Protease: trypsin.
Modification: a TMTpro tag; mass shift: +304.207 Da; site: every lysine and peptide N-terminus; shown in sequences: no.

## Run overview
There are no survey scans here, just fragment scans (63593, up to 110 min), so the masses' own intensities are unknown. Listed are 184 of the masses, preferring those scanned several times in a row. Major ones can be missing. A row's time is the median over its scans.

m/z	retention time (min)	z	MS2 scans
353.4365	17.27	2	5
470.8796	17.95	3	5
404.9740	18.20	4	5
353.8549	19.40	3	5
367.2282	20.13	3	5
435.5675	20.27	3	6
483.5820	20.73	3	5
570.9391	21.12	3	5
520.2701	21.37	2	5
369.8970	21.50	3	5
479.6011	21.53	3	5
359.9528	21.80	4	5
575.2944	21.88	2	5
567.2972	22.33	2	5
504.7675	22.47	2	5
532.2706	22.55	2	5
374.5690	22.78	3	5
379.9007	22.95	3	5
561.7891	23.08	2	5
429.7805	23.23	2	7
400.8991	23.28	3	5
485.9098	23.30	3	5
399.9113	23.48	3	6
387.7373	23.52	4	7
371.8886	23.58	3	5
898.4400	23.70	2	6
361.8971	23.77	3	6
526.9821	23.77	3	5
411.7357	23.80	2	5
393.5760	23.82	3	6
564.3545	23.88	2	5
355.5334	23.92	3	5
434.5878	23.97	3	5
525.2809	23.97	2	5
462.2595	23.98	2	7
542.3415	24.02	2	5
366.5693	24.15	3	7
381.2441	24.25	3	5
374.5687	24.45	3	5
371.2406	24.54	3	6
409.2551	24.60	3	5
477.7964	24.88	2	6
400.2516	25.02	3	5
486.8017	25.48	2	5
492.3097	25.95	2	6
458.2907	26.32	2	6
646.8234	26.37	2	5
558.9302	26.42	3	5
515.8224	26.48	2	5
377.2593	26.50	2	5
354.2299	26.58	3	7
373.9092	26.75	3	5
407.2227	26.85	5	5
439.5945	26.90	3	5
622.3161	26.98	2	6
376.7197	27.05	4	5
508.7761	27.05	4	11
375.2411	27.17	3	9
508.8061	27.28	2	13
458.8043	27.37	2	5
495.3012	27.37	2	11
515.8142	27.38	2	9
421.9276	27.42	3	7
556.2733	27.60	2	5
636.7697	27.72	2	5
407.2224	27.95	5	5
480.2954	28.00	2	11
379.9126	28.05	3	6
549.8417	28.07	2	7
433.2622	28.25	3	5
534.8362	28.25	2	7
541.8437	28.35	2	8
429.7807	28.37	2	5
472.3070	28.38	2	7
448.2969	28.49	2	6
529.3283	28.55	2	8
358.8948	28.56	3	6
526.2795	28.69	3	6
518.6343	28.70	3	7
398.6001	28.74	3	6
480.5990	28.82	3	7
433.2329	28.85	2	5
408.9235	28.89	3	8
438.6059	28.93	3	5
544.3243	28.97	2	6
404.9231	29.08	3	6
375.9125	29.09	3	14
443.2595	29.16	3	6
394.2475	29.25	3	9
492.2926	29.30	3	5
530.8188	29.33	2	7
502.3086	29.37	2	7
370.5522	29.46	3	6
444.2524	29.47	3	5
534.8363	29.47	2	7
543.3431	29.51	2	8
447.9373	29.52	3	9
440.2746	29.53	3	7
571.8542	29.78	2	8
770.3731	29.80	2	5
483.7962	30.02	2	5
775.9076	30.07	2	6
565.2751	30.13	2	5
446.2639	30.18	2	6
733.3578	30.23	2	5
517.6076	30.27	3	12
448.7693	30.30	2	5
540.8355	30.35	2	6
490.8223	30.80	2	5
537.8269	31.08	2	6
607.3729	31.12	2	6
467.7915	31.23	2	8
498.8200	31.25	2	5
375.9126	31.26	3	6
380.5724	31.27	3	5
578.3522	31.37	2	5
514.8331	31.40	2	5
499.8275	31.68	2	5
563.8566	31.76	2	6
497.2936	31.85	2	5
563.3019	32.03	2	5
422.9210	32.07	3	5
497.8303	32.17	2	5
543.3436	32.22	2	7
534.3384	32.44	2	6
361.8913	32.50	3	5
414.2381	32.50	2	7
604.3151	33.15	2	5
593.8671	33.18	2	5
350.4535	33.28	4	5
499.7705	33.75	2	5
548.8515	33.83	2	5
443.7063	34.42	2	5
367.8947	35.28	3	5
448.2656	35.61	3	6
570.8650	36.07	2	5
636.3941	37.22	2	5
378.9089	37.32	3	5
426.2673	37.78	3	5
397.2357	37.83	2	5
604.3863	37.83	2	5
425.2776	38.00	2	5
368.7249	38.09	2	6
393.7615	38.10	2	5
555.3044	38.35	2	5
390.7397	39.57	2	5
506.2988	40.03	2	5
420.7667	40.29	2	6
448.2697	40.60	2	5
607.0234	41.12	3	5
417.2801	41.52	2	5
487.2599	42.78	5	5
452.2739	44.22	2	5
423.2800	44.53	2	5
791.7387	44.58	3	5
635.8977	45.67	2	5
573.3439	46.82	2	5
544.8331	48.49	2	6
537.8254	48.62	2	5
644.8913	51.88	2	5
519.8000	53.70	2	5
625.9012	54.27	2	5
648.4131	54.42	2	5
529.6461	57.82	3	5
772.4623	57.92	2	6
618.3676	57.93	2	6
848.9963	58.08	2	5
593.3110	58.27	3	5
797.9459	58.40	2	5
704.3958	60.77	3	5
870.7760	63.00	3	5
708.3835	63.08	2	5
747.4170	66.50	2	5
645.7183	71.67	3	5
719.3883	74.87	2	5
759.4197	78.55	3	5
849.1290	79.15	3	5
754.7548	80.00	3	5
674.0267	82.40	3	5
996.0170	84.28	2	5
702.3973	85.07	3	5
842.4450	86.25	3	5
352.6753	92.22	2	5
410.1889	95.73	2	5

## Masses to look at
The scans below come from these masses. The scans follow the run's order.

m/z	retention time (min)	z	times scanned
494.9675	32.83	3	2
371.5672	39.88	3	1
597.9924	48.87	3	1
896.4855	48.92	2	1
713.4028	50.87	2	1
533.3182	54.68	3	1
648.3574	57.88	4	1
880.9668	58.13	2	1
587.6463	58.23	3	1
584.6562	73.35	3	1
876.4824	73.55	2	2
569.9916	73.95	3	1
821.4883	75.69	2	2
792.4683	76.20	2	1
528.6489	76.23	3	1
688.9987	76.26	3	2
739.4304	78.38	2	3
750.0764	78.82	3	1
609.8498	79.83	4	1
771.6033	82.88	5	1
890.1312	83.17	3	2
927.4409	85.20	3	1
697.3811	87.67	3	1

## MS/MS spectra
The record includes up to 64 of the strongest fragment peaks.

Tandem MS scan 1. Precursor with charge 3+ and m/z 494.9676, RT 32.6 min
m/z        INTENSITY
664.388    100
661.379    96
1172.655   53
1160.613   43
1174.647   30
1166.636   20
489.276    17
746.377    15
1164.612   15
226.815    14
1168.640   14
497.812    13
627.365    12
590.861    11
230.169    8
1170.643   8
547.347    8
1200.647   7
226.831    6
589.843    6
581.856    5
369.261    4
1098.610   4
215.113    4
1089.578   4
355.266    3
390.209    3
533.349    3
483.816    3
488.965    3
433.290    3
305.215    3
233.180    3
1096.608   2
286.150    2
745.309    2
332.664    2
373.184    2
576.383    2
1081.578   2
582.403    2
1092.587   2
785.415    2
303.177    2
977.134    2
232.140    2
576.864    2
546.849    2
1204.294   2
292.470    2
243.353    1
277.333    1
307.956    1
Likeliest peptide: KAGEVSAGR, 99%
Peaks accounted for: y2-NH3 215.11, y2 232.14, y3-NH3 286.15, y3 303.18, tag ion 305.22, b1++ 369.26, y4-NH3 373.18, y4 390.21, b3++ 433.29, parent-H2O+++ 488.97, y5 489.28, b4++ 497.81, b5++ 547.35, b6-H2O++ 581.86, b6++ 590.86, y8 746.38

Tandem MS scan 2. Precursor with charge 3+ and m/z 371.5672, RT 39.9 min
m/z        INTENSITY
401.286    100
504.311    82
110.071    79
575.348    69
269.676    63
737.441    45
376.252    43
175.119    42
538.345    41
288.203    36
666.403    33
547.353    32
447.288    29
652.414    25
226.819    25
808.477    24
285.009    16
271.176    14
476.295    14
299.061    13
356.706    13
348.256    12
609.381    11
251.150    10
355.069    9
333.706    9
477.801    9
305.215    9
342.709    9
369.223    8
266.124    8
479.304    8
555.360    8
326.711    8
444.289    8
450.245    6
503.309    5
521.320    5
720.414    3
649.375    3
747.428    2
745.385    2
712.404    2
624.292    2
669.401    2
Likeliest peptide: AAGAHLLR, 99%
Peaks accounted for: imm H 110.07, y1 175.12, internal HL 251.15, internal GAH 266.12, y4++ 269.68, y2-NH3 271.18, y2 288.20, tag ion 305.22, y6++ 333.71, a1 348.26, b5++ 356.71, y7++ 369.22, b1 376.25, y3 401.29, b2 447.29, b3 504.31, y4-NH3 521.32, y4 538.35, a4 547.35, b4 575.35, y5 609.38, y6-NH3 649.38, y6 666.40, b5 712.40, y7-NH3 720.41, y7 737.44

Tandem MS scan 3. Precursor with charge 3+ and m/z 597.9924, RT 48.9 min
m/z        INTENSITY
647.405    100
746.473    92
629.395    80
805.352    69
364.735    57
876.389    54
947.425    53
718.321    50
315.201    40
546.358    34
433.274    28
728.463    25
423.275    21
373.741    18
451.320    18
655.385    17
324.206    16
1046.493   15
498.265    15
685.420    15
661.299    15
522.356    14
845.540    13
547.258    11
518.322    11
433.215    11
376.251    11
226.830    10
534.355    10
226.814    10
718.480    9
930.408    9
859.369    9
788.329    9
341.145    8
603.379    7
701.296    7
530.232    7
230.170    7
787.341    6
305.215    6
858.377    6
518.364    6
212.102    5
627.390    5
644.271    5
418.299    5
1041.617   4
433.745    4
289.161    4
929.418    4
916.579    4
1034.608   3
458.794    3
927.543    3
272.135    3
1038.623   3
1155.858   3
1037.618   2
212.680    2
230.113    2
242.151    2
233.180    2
Likeliest peptide: AGITVVAASGNNGSNR, 99%
Peaks accounted for: internal AAS-H2O 212.10, internal AAS 230.11, internal VAA 242.15, y2-NH3 272.14, y2 289.16, tag ion 305.22, b1 376.25, y4 433.22, b2 433.27, a3 518.36, y5-NH3 530.23, b3 546.36, y5 547.26, b4-H2O 629.40, y6-NH3 644.27, b4 647.41, y6 661.30, y7-NH3 701.30, y7 718.32, a5 718.48, b5-H2O 728.46, b5 746.47, y8-H2O 787.34, y8-NH3 788.33, y8 805.35, b6 845.54, y9-H2O 858.38, y9-NH3 859.37, y9 876.39, b7 916.58, y10-H2O 929.42, y10-NH3 930.41, y10 947.43, y11 1046.49

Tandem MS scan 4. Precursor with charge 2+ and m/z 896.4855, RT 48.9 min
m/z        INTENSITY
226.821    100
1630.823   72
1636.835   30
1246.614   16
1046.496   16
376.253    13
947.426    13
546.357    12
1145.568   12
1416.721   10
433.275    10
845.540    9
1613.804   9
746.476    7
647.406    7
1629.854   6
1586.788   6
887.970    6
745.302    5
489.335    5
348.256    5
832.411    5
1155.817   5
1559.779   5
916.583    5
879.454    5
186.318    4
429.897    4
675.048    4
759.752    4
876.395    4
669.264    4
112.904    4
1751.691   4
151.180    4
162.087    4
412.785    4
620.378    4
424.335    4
The same neutral mass as scan 3, in a different charge state and at about the same time. Shared peaks include scan 3's b3, b4, b5, b6, b7, y9, y10 and y11.
Likeliest peptide: AGITVVAASGNNGSNR, 90%
Peaks accounted for: a1 348.26, b1 376.25, b2 433.28, b3 546.36, b4 647.41, b5 746.48, b6 845.54, y9 876.40, parent-NH3++ 887.97, b7 916.58, y10 947.43, y11 1046.50, y12 1145.57, y13 1246.61, y15 1416.72

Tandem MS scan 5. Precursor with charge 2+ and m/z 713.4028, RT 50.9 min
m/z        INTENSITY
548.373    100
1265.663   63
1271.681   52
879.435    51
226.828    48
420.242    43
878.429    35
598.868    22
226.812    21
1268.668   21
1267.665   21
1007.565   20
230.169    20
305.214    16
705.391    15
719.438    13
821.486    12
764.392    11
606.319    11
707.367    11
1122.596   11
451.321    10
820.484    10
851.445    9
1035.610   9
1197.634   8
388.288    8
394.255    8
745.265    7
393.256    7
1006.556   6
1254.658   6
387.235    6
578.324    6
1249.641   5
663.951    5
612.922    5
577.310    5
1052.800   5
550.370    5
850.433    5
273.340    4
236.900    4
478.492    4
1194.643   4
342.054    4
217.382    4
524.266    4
Likeliest peptide: DWTGNPK, 99%
Peaks accounted for: tag ion 305.21, b1 420.24, y1 451.32, y2 548.37, a2 578.32, b2 606.32, b3 707.37, y4 719.44, b4 764.39, y5 820.48, a5 850.43, b5 878.43, y6 1006.56

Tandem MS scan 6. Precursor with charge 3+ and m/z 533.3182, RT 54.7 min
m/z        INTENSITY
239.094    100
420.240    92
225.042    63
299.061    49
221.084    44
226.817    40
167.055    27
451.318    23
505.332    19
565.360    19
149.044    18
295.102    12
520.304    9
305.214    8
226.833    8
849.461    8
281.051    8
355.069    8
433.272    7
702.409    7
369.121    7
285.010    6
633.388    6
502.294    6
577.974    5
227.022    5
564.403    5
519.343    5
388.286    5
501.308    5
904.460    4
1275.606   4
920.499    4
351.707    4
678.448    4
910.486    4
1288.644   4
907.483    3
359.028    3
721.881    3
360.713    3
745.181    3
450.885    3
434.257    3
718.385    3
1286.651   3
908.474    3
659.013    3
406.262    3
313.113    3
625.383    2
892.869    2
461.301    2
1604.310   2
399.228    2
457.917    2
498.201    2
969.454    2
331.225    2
Likeliest peptide: QSISEAINK, 90%
Peaks accounted for: tag ion 305.21, b1 433.27, y1 451.32, b2-H2O 502.29, b2 520.30, y2 565.36, b3 633.39, y3 678.45, b4-H2O 702.41, b5 849.46, b6 920.50

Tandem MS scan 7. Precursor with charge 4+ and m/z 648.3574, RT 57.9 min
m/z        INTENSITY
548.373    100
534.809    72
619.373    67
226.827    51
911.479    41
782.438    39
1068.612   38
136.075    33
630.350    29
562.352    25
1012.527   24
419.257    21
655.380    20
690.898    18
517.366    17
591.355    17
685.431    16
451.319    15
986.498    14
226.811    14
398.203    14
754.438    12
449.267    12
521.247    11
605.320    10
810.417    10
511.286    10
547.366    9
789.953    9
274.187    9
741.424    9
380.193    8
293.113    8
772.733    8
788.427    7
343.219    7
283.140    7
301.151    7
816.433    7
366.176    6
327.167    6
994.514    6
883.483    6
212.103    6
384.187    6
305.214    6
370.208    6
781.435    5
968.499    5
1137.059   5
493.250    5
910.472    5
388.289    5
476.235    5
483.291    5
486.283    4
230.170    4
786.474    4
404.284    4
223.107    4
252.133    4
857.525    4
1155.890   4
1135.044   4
Likeliest peptide: SGIGYETPTAGAIPNATHPK, 99%
Peaks accounted for: imm Y 136.08, internal PN 212.10, internal PNA 283.14, internal YE 293.11, internal TAGA 301.15, tag ion 305.21, internal PTAG 327.17, y3++ 343.22, internal PNAT 384.19, internal PTAGA 398.20, b2 449.27, y1 451.32, y6++ 486.28, internal PTAGAI 511.29, internal PNATH 521.25, y7++ 534.81, y2 548.37, b3 562.35, y8++ 591.36, b4 619.37, y10++ 655.38, y3 685.43, y11++ 690.90, y12++ 741.42, a5 754.44, y13-NH3++ 781.44, b5 782.44, y4 786.47, y13++ 789.95, a6 883.48, b6 911.48, b7-H2O 994.51, b7 1012.53, y7 1068.61

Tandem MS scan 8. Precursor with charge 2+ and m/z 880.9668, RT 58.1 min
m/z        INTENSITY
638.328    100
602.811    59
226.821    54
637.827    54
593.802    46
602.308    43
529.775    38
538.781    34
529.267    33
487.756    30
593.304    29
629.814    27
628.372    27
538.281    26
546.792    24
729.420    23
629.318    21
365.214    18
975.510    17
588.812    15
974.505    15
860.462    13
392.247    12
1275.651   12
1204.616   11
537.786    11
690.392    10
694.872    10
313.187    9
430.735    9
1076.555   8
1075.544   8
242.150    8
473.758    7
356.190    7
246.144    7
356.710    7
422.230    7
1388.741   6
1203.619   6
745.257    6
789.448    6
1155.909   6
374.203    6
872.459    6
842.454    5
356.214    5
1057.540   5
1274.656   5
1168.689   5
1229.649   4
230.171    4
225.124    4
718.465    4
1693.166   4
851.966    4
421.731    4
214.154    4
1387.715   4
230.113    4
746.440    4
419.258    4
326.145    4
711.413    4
Likeliest peptide: SHVTMNTQALQLN, 99%
Peaks accounted for: internal LQ-CO 214.15, internal TQ 230.11, internal LQ 242.15, y2 246.14, internal QAL 313.19, y3-H2O 356.19, y3 374.20, b1 392.25, b6++ 487.76, b7++ 538.28, b7++ iso1 538.78, b8-H2O++ 593.30, b8++ 602.31, b8++ iso1 602.81, b3 628.37, b9-NH3++ 629.32, b9-NH3++ iso1 629.81, b9++ 637.83, b4-H2O 711.41, b4 729.42, b5-H2O 842.45, b5 860.46, parent-NH3++ 872.46, b6 974.51, b6 iso1 975.51, b7-H2O 1057.54, b7 1075.54, b7 iso1 1076.56, b8 1203.62, b9 1274.66

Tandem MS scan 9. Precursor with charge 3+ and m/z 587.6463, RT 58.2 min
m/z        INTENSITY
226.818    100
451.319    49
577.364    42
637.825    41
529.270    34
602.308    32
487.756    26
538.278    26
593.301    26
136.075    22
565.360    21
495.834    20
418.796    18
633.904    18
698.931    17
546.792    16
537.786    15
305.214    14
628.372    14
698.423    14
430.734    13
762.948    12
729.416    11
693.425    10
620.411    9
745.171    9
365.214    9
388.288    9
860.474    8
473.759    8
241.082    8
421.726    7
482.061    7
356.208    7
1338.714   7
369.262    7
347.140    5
Same neutral mass as scan 8, at another charge and at about the same time. The peaks in common include that scan's b3, b4, b6++, b7++, b8++ and b9++.
Likeliest peptide: SHVTMNTQALQLN, 99%
Peaks accounted for: tag ion 305.21, internal TMN 347.14, b4-H2O++ 356.21, b4++ 365.21, b5-H2O++ 421.73, b5++ 430.73, b6++ 487.76, b7-H2O++ 529.27, b7++ 538.28, b8-H2O++ 593.30, b8++ 602.31, b3 628.37, b9++ 637.83, b4 729.42

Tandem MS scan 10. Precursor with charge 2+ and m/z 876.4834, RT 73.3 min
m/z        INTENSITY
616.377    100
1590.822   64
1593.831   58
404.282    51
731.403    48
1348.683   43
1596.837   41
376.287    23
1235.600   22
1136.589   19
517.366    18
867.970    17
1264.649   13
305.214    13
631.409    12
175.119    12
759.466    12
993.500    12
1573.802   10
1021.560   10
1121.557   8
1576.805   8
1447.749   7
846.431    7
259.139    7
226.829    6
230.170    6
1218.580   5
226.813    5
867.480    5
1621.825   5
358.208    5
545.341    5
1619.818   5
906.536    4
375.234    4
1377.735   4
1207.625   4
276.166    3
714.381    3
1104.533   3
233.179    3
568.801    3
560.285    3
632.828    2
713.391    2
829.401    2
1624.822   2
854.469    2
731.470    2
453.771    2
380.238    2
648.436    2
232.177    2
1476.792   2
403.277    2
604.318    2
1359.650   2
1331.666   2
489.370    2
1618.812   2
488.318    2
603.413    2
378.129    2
Likeliest peptide: VLNQFDDAGIVTR, 99%
Peaks accounted for: y1 175.12, y2-NH3 259.14, y2 276.17, tag ion 305.21, y3-NH3 358.21, y3 375.23, a1 376.29, internal FDD 378.13, b1 404.28, y4 488.32, a2 489.37, b2 517.37, y5 545.34, a3 603.41, y6 616.38, b3 631.41, y7-H2O 713.39, y7-NH3 714.38, y7 731.40, a4 731.47, b4 759.47, y8-NH3 829.40, y8 846.43, parent-H2O++ 867.48, parent-NH3++ 867.97, b5 906.54, y9 993.50, b6 1021.56, y10-NH3 1104.53, y10 1121.56, b7 1136.59, b8 1207.63, y11-NH3 1218.58, y11 1235.60, b9 1264.65, y12-NH3 1331.67, y12 1348.68, b10 1377.74, b11 1476.79

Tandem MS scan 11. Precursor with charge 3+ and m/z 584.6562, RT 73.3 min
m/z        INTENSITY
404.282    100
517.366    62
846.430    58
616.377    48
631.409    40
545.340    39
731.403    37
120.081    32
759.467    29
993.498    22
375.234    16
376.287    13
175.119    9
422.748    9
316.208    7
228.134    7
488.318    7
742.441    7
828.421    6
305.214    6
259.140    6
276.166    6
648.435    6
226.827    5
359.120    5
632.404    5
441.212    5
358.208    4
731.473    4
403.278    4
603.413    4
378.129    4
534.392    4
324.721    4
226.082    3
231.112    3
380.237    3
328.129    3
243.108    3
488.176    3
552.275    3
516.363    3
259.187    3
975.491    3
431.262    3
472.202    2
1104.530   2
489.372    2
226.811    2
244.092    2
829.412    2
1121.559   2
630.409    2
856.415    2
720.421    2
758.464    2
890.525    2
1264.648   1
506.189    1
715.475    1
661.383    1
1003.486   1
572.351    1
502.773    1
The same neutral mass as scan 10, in a different charge state and at about the same time. Shared peaks include scan 10's y3, y4, y5, y6, y7, y8, y9 and y10.
Likeliest peptide: VLNQFDDAGIVTR, 99%
Peaks accounted for: imm F 120.08, y1 175.12, internal LN 228.13, internal NQ 243.11, internal DAG 244.09, y2-NH3 259.14, y2 276.17, tag ion 305.21, y3-NH3 358.21, internal DDAG 359.12, y3 375.23, a1 376.29, internal FDD 378.13, b1 404.28, y4 488.32, a2 489.37, internal QFDD 506.19, b2 517.37, y5 545.34, y10-H2O++ 552.28, a3 603.41, y6 616.38, b3 631.41, y7 731.40, a4 731.47, b4-NH3 742.44, b4 759.47, y8-H2O 828.42, y8-NH3 829.41, y8 846.43, y9-H2O 975.49, y9 993.50, y10-NH3 1104.53, y10 1121.56, b9 1264.65

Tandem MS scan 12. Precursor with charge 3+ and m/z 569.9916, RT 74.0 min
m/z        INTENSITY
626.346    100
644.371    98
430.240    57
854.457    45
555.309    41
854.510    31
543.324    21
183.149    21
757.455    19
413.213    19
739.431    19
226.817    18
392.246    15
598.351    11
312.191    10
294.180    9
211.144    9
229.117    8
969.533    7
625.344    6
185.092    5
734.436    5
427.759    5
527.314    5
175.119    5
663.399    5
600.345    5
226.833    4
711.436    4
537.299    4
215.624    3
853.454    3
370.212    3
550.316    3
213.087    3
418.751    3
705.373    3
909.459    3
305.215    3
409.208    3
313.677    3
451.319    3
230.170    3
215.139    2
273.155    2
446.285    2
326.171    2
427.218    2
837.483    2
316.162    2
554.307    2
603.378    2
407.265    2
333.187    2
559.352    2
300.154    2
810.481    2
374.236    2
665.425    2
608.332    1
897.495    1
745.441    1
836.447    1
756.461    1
Likeliest peptide: SYAIDPITLPSAR, 99%
Peaks accounted for: y1 175.12, internal PI-CO 183.15, internal PS 185.09, internal PI 211.14, internal DP 213.09, internal IT 215.14, y4++ 215.62, internal ID 229.12, internal PIT-H2O 294.18, internal AID 300.15, tag ion 305.22, internal PIT 312.19, y3-NH3 316.16, internal IDP 326.17, y3 333.19, b1 392.25, y4-NH3 413.21, y8-H2O++ 418.75, internal DPIT 427.22, y8++ 427.76, y4 430.24, a2 527.31, b2-H2O 537.30, y5 543.32, b2 555.31, a3 598.35, b3-H2O 608.33, b3 626.35, y6 644.37, a4 711.44, b4 739.43, y7 757.46, b5-H2O 836.45, y8-NH3 837.48, b5 854.46, y8 854.51, y9 969.53

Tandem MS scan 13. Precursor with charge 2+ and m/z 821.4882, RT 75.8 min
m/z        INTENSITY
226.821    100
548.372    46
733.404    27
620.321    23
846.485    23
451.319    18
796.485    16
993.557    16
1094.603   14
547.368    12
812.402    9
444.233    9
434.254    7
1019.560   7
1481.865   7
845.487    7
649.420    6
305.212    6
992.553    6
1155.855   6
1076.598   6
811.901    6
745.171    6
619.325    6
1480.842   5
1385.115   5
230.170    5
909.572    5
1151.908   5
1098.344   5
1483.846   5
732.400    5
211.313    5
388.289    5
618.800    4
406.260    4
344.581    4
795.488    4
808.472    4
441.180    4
Likeliest peptide: EADLIFTPK, 99%
Peaks accounted for: tag ion 305.21, a1 406.26, b1 434.25, y1 451.32, y2 548.37, b3 620.32, y3 649.42, b4 733.40, y4 796.49, b5 846.49, y5 909.57, b6 993.56, b7-H2O 1076.60, b7 1094.60

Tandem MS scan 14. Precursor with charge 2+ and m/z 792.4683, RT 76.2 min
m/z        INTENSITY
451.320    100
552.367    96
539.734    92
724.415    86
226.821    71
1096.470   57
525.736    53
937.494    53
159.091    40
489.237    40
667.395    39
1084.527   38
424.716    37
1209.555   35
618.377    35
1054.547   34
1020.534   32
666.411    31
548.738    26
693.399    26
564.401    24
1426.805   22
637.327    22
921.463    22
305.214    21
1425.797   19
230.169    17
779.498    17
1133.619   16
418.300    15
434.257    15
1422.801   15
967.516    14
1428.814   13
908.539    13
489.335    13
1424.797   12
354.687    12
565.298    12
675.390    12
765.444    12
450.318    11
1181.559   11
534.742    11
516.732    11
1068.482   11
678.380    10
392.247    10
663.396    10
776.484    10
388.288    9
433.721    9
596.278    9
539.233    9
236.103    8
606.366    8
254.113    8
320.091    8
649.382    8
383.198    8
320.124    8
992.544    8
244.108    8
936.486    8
Likeliest peptide: EMLDQVLK, 90%
Peaks accounted for: tag ion 305.21, b1 434.26, y1 451.32, y2 564.40, b2 565.30, b3 678.38, b5 921.46, a6 992.54, b6 1020.53, b7 1133.62
Probable second peptide in the scan: LAEFGDM[Oxidation]PSSLEINTK (3+), giving b2 489.34, y2 552.37, b3 618.38, y3 666.41, b4 765.44, y4 779.50, y5 908.54, b6 937.49, b7 1084.53

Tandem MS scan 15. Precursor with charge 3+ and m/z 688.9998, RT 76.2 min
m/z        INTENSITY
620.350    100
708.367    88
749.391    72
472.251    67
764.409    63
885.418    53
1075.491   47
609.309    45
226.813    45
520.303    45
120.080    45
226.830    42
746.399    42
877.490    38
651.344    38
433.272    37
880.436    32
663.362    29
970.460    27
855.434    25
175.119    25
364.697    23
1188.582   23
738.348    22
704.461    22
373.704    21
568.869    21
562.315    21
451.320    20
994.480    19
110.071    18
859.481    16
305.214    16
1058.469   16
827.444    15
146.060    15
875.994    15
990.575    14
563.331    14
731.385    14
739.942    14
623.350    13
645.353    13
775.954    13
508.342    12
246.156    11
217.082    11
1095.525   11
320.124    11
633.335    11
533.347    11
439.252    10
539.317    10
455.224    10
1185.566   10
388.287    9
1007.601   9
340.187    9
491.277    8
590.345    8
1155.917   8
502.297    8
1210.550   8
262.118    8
Likeliest peptide: QSMGFDTNMEGGFLAR, 99%
Peaks accounted for: imm F 120.08, y1 175.12, internal DT 217.08, y2 246.16, internal GGF 262.12, tag ion 305.21, internal GFD 320.12, b1 433.27, b2-H2O 502.30, b2 520.30, y5 563.33, y6 620.35, a3 623.35, b3-H2O 633.34, b3 651.34, b4 708.37, y7-H2O 731.39, y7 749.39, a5 827.44, b5 855.43, y8 880.44, b6 970.46, y9 994.48, y10 1095.53, y11 1210.55

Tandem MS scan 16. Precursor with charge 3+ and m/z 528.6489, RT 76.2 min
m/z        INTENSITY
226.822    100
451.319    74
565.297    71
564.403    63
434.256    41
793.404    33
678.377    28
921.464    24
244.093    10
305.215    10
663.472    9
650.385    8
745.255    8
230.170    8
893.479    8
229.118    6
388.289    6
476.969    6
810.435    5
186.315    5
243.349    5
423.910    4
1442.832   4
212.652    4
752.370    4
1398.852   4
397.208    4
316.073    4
Same neutral mass as scan 14, in a different charge state and at about the same time. The peaks in common include scan 14's b1, b2, b3, b5, y1 and y2.
Likeliest peptide: EMLDQVLK, 99%
Peaks accounted for: internal LD 229.12, internal DQ 244.09, tag ion 305.22, b1 434.26, y1 451.32, y2 564.40, b2 565.30, a3 650.39, y3 663.47, b3 678.38, b4 793.40, b5 921.46

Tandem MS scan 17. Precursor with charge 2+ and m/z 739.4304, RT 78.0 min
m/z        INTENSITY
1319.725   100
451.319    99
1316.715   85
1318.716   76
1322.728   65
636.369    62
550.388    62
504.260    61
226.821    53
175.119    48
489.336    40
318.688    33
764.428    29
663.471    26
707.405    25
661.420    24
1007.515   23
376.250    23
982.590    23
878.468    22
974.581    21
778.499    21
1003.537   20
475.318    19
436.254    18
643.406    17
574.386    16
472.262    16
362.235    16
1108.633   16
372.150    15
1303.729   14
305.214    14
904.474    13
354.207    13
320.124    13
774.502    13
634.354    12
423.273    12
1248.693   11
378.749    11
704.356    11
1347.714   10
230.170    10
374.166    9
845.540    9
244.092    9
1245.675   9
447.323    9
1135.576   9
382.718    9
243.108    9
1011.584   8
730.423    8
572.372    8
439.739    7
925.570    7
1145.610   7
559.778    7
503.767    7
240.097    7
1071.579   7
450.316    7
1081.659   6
Likeliest peptide: GIVSIAELTDR, 99%
Peaks accounted for: y1 175.12, tag ion 305.21, b1 362.24, y3-NH3 374.17, a2 447.32, b2 475.32, b3 574.39, b4-H2O 643.41, b4 661.42, y6 704.36, parent-H2O++ 730.42, b5 774.50, b6 845.54, y8 904.47, b7 974.58, y9 1003.54, b10 1303.73
Probable second peptide in the scan: ALM[Oxidation]AGNEQVGFDLVK (3+), giving y1 451.32, b2 489.34, y2 550.39, b3 636.37, y3 663.47, b4 707.41, b5 764.43, y4 778.50, b6 878.47, y5 925.57, y6 982.59, b7 1007.52, y7 1081.66, b8 1135.58

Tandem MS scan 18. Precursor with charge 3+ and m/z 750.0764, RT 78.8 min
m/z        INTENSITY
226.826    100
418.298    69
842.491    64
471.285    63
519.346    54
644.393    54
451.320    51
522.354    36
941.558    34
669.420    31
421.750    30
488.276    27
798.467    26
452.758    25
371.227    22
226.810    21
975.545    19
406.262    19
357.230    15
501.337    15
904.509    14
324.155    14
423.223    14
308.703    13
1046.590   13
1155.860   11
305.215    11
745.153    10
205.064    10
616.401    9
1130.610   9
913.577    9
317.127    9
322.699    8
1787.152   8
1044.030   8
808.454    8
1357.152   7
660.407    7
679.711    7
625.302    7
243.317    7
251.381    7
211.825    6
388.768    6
Likeliest peptide: IPEPYAAM[Oxidation]GSLEFAK, 99%
Peaks accounted for: tag ion 305.22, internal PEP 324.16, b1 418.30, y1 451.32, y2 522.35, a3 616.40, b3 644.39, y3 669.42, y4 798.47, b5 904.51, b6 975.55, b7 1046.59

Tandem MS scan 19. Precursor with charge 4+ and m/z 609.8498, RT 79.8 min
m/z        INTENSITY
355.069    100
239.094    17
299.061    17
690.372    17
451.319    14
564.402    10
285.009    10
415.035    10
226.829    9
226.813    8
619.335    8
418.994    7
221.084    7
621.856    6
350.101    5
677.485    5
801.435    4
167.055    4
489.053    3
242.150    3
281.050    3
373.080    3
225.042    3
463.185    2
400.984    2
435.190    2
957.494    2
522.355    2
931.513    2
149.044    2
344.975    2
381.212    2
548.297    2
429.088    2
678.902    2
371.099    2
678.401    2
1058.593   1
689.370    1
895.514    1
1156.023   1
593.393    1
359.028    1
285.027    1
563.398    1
Likeliest peptide: RNLPIETNIMDLEAAK, 90%
Peaks accounted for: y1 451.32, y2 522.36, y3 593.39, b8++ 621.86, b9++ 678.40, b9++ iso1 678.90, b11++ 801.44, y14++ 931.51

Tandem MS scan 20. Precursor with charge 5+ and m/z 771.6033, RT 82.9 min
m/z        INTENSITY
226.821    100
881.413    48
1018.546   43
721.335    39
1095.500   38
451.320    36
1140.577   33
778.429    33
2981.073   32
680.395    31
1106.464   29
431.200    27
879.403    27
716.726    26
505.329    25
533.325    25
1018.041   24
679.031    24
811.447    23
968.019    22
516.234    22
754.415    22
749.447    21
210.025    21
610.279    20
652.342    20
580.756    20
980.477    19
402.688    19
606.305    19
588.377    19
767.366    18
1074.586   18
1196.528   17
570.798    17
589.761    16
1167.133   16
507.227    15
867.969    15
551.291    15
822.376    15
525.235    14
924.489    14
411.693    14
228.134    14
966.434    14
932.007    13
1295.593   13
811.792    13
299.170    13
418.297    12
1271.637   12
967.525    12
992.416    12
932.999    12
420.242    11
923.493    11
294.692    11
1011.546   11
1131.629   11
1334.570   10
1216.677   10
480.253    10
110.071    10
Likeliest peptide: DAN[Deamidated]DTGSTEVQVALLTAQINHLQGHFAEHK, 95%
Peaks accounted for: imm H 110.07, y2++ 294.69, internal QVA 299.17, b1 420.24, y1 451.32, y2 588.38, b3 606.31, y15+++ 679.03, y16+++ 716.73, b4 721.34, y10++ 754.42, b5 822.38, y12++ 867.97, b6 879.40, y13-NH3++ 923.49, y13++ 932.01, b7 966.43, y14++ 967.53, y14++ iso1 968.02, y25+++ 1011.55, y15++ 1018.04, y15++ iso1 1018.55, y16++ 1074.59, b9 1196.53, b10 1295.59

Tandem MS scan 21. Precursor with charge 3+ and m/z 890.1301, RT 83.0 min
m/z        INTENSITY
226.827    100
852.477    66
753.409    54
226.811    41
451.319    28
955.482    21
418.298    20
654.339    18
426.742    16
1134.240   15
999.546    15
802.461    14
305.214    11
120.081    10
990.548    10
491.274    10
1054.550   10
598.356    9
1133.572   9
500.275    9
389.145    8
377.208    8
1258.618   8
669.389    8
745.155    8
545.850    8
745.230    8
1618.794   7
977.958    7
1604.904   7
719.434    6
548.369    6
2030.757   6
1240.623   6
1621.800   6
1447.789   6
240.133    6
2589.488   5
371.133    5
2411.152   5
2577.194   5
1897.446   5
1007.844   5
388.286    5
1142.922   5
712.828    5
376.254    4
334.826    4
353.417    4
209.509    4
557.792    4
Likeliest peptide: no confident match

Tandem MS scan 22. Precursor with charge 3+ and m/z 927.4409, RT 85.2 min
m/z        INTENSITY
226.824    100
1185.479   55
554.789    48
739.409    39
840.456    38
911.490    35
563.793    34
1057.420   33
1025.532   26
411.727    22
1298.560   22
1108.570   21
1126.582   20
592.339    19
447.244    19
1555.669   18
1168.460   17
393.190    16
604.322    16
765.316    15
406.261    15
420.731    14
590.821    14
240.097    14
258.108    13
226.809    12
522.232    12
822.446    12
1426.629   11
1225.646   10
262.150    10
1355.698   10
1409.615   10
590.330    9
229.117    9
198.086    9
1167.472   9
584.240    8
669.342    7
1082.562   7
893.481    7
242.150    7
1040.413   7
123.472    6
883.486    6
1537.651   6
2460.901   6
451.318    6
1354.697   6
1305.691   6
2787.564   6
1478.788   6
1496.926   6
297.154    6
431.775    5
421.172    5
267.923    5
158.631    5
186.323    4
Likeliest peptide: TWFTANTVEQIQEYNEEMSR, 99%
Peaks accounted for: internal VE 229.12, internal EQ-H2O 240.10, internal QI 242.15, internal EQ 258.11, y2 262.15, y3 393.19, b1 406.26, internal QEY 421.17, y4 522.23, y9-H2O++ 584.24, b2 592.34, b3 739.41, y6 765.32, b4-H2O 822.45, b4 840.46, b5-H2O 893.48, b5 911.49, b6 1025.53, y8 1057.42, b7-H2O 1108.57, b7 1126.58, y9-H2O 1167.47, y9-NH3 1168.46, y9 1185.48, b8 1225.65, y10 1298.56, b9 1354.70, b9 iso1 1355.70, y11 1426.63, y12-H2O 1537.65, y12 1555.67

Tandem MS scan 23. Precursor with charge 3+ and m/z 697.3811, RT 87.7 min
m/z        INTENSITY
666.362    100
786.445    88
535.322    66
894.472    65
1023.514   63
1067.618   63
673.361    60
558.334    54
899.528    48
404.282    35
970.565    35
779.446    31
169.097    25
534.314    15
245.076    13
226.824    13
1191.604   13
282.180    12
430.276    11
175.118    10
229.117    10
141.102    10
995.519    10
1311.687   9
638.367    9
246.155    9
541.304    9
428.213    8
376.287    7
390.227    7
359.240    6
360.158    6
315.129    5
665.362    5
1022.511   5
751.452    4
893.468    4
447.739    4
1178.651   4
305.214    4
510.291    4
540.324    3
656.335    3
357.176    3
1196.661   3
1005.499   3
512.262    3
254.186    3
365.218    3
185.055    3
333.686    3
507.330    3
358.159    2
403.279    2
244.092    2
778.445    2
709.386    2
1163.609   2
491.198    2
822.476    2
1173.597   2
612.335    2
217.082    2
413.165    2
Likeliest peptide: VMMIDEPAILDQAIAR, 99%
Peaks accounted for: internal PA-CO 141.10, internal PA 169.10, y1 175.12, internal DE-CO 217.08, internal ID 229.12, internal DQ 244.09, internal DE 245.08, y2 246.16, internal PAI 282.18, tag ion 305.21, internal DQA 315.13, internal LDQ 357.18, internal IDE 358.16, y3 359.24, internal MID 360.16, a1 376.29, b1 404.28, internal DEPA 413.17, internal LDQA 428.21, y4 430.28, internal MMID 491.20, a2 507.33, internal PAILD 510.29, y10++ 534.31, b2 535.32, y5-NH3 541.30, y5 558.33, a3 638.37, y6-NH3 656.34, b3 666.36, y6 673.36, a4 751.45, b4 779.45, y7 786.45, b5 894.47, y8 899.53, y9 970.57, a6 995.52, b6-H2O 1005.50, b6 1023.51, y10 1067.62, a8 1163.61, b8-H2O 1173.60, y11-H2O 1178.65, b8 1191.60, y11 1196.66, y12 1311.69

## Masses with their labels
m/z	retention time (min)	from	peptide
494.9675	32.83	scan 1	KAGEVSAGR
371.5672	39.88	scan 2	AAGAHLLR
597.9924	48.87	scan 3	AGITVVAASGNNGSNR
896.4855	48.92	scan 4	AGITVVAASGNNGSNR
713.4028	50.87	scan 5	DWTGNPK
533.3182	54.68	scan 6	QSISEAINK
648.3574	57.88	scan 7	SGIGYETPTAGAIPNATHPK
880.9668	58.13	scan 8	SHVTMNTQALQLN
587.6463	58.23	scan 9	SHVTMNTQALQLN
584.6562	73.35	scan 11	VLNQFDDAGIVTR
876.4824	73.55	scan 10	VLNQFDDAGIVTR
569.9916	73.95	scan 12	SYAIDPITLPSAR
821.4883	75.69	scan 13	EADLIFTPK
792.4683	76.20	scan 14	EMLDQVLK
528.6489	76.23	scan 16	EMLDQVLK
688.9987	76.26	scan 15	QSMGFDTNMEGGFLAR
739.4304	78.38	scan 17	GIVSIAELTDR
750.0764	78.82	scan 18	IPEPYAAM[Oxidation]GSLEFAK
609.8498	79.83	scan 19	RNLPIETNIMDLEAAK
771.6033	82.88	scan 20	DAN[Deamidated]DTGSTEVQVALLTAQINHLQGHFAEHK
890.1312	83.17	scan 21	no label
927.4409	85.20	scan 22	TWFTANTVEQIQEYNEEMSR
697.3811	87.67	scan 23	VMMIDEPAILDQAIAR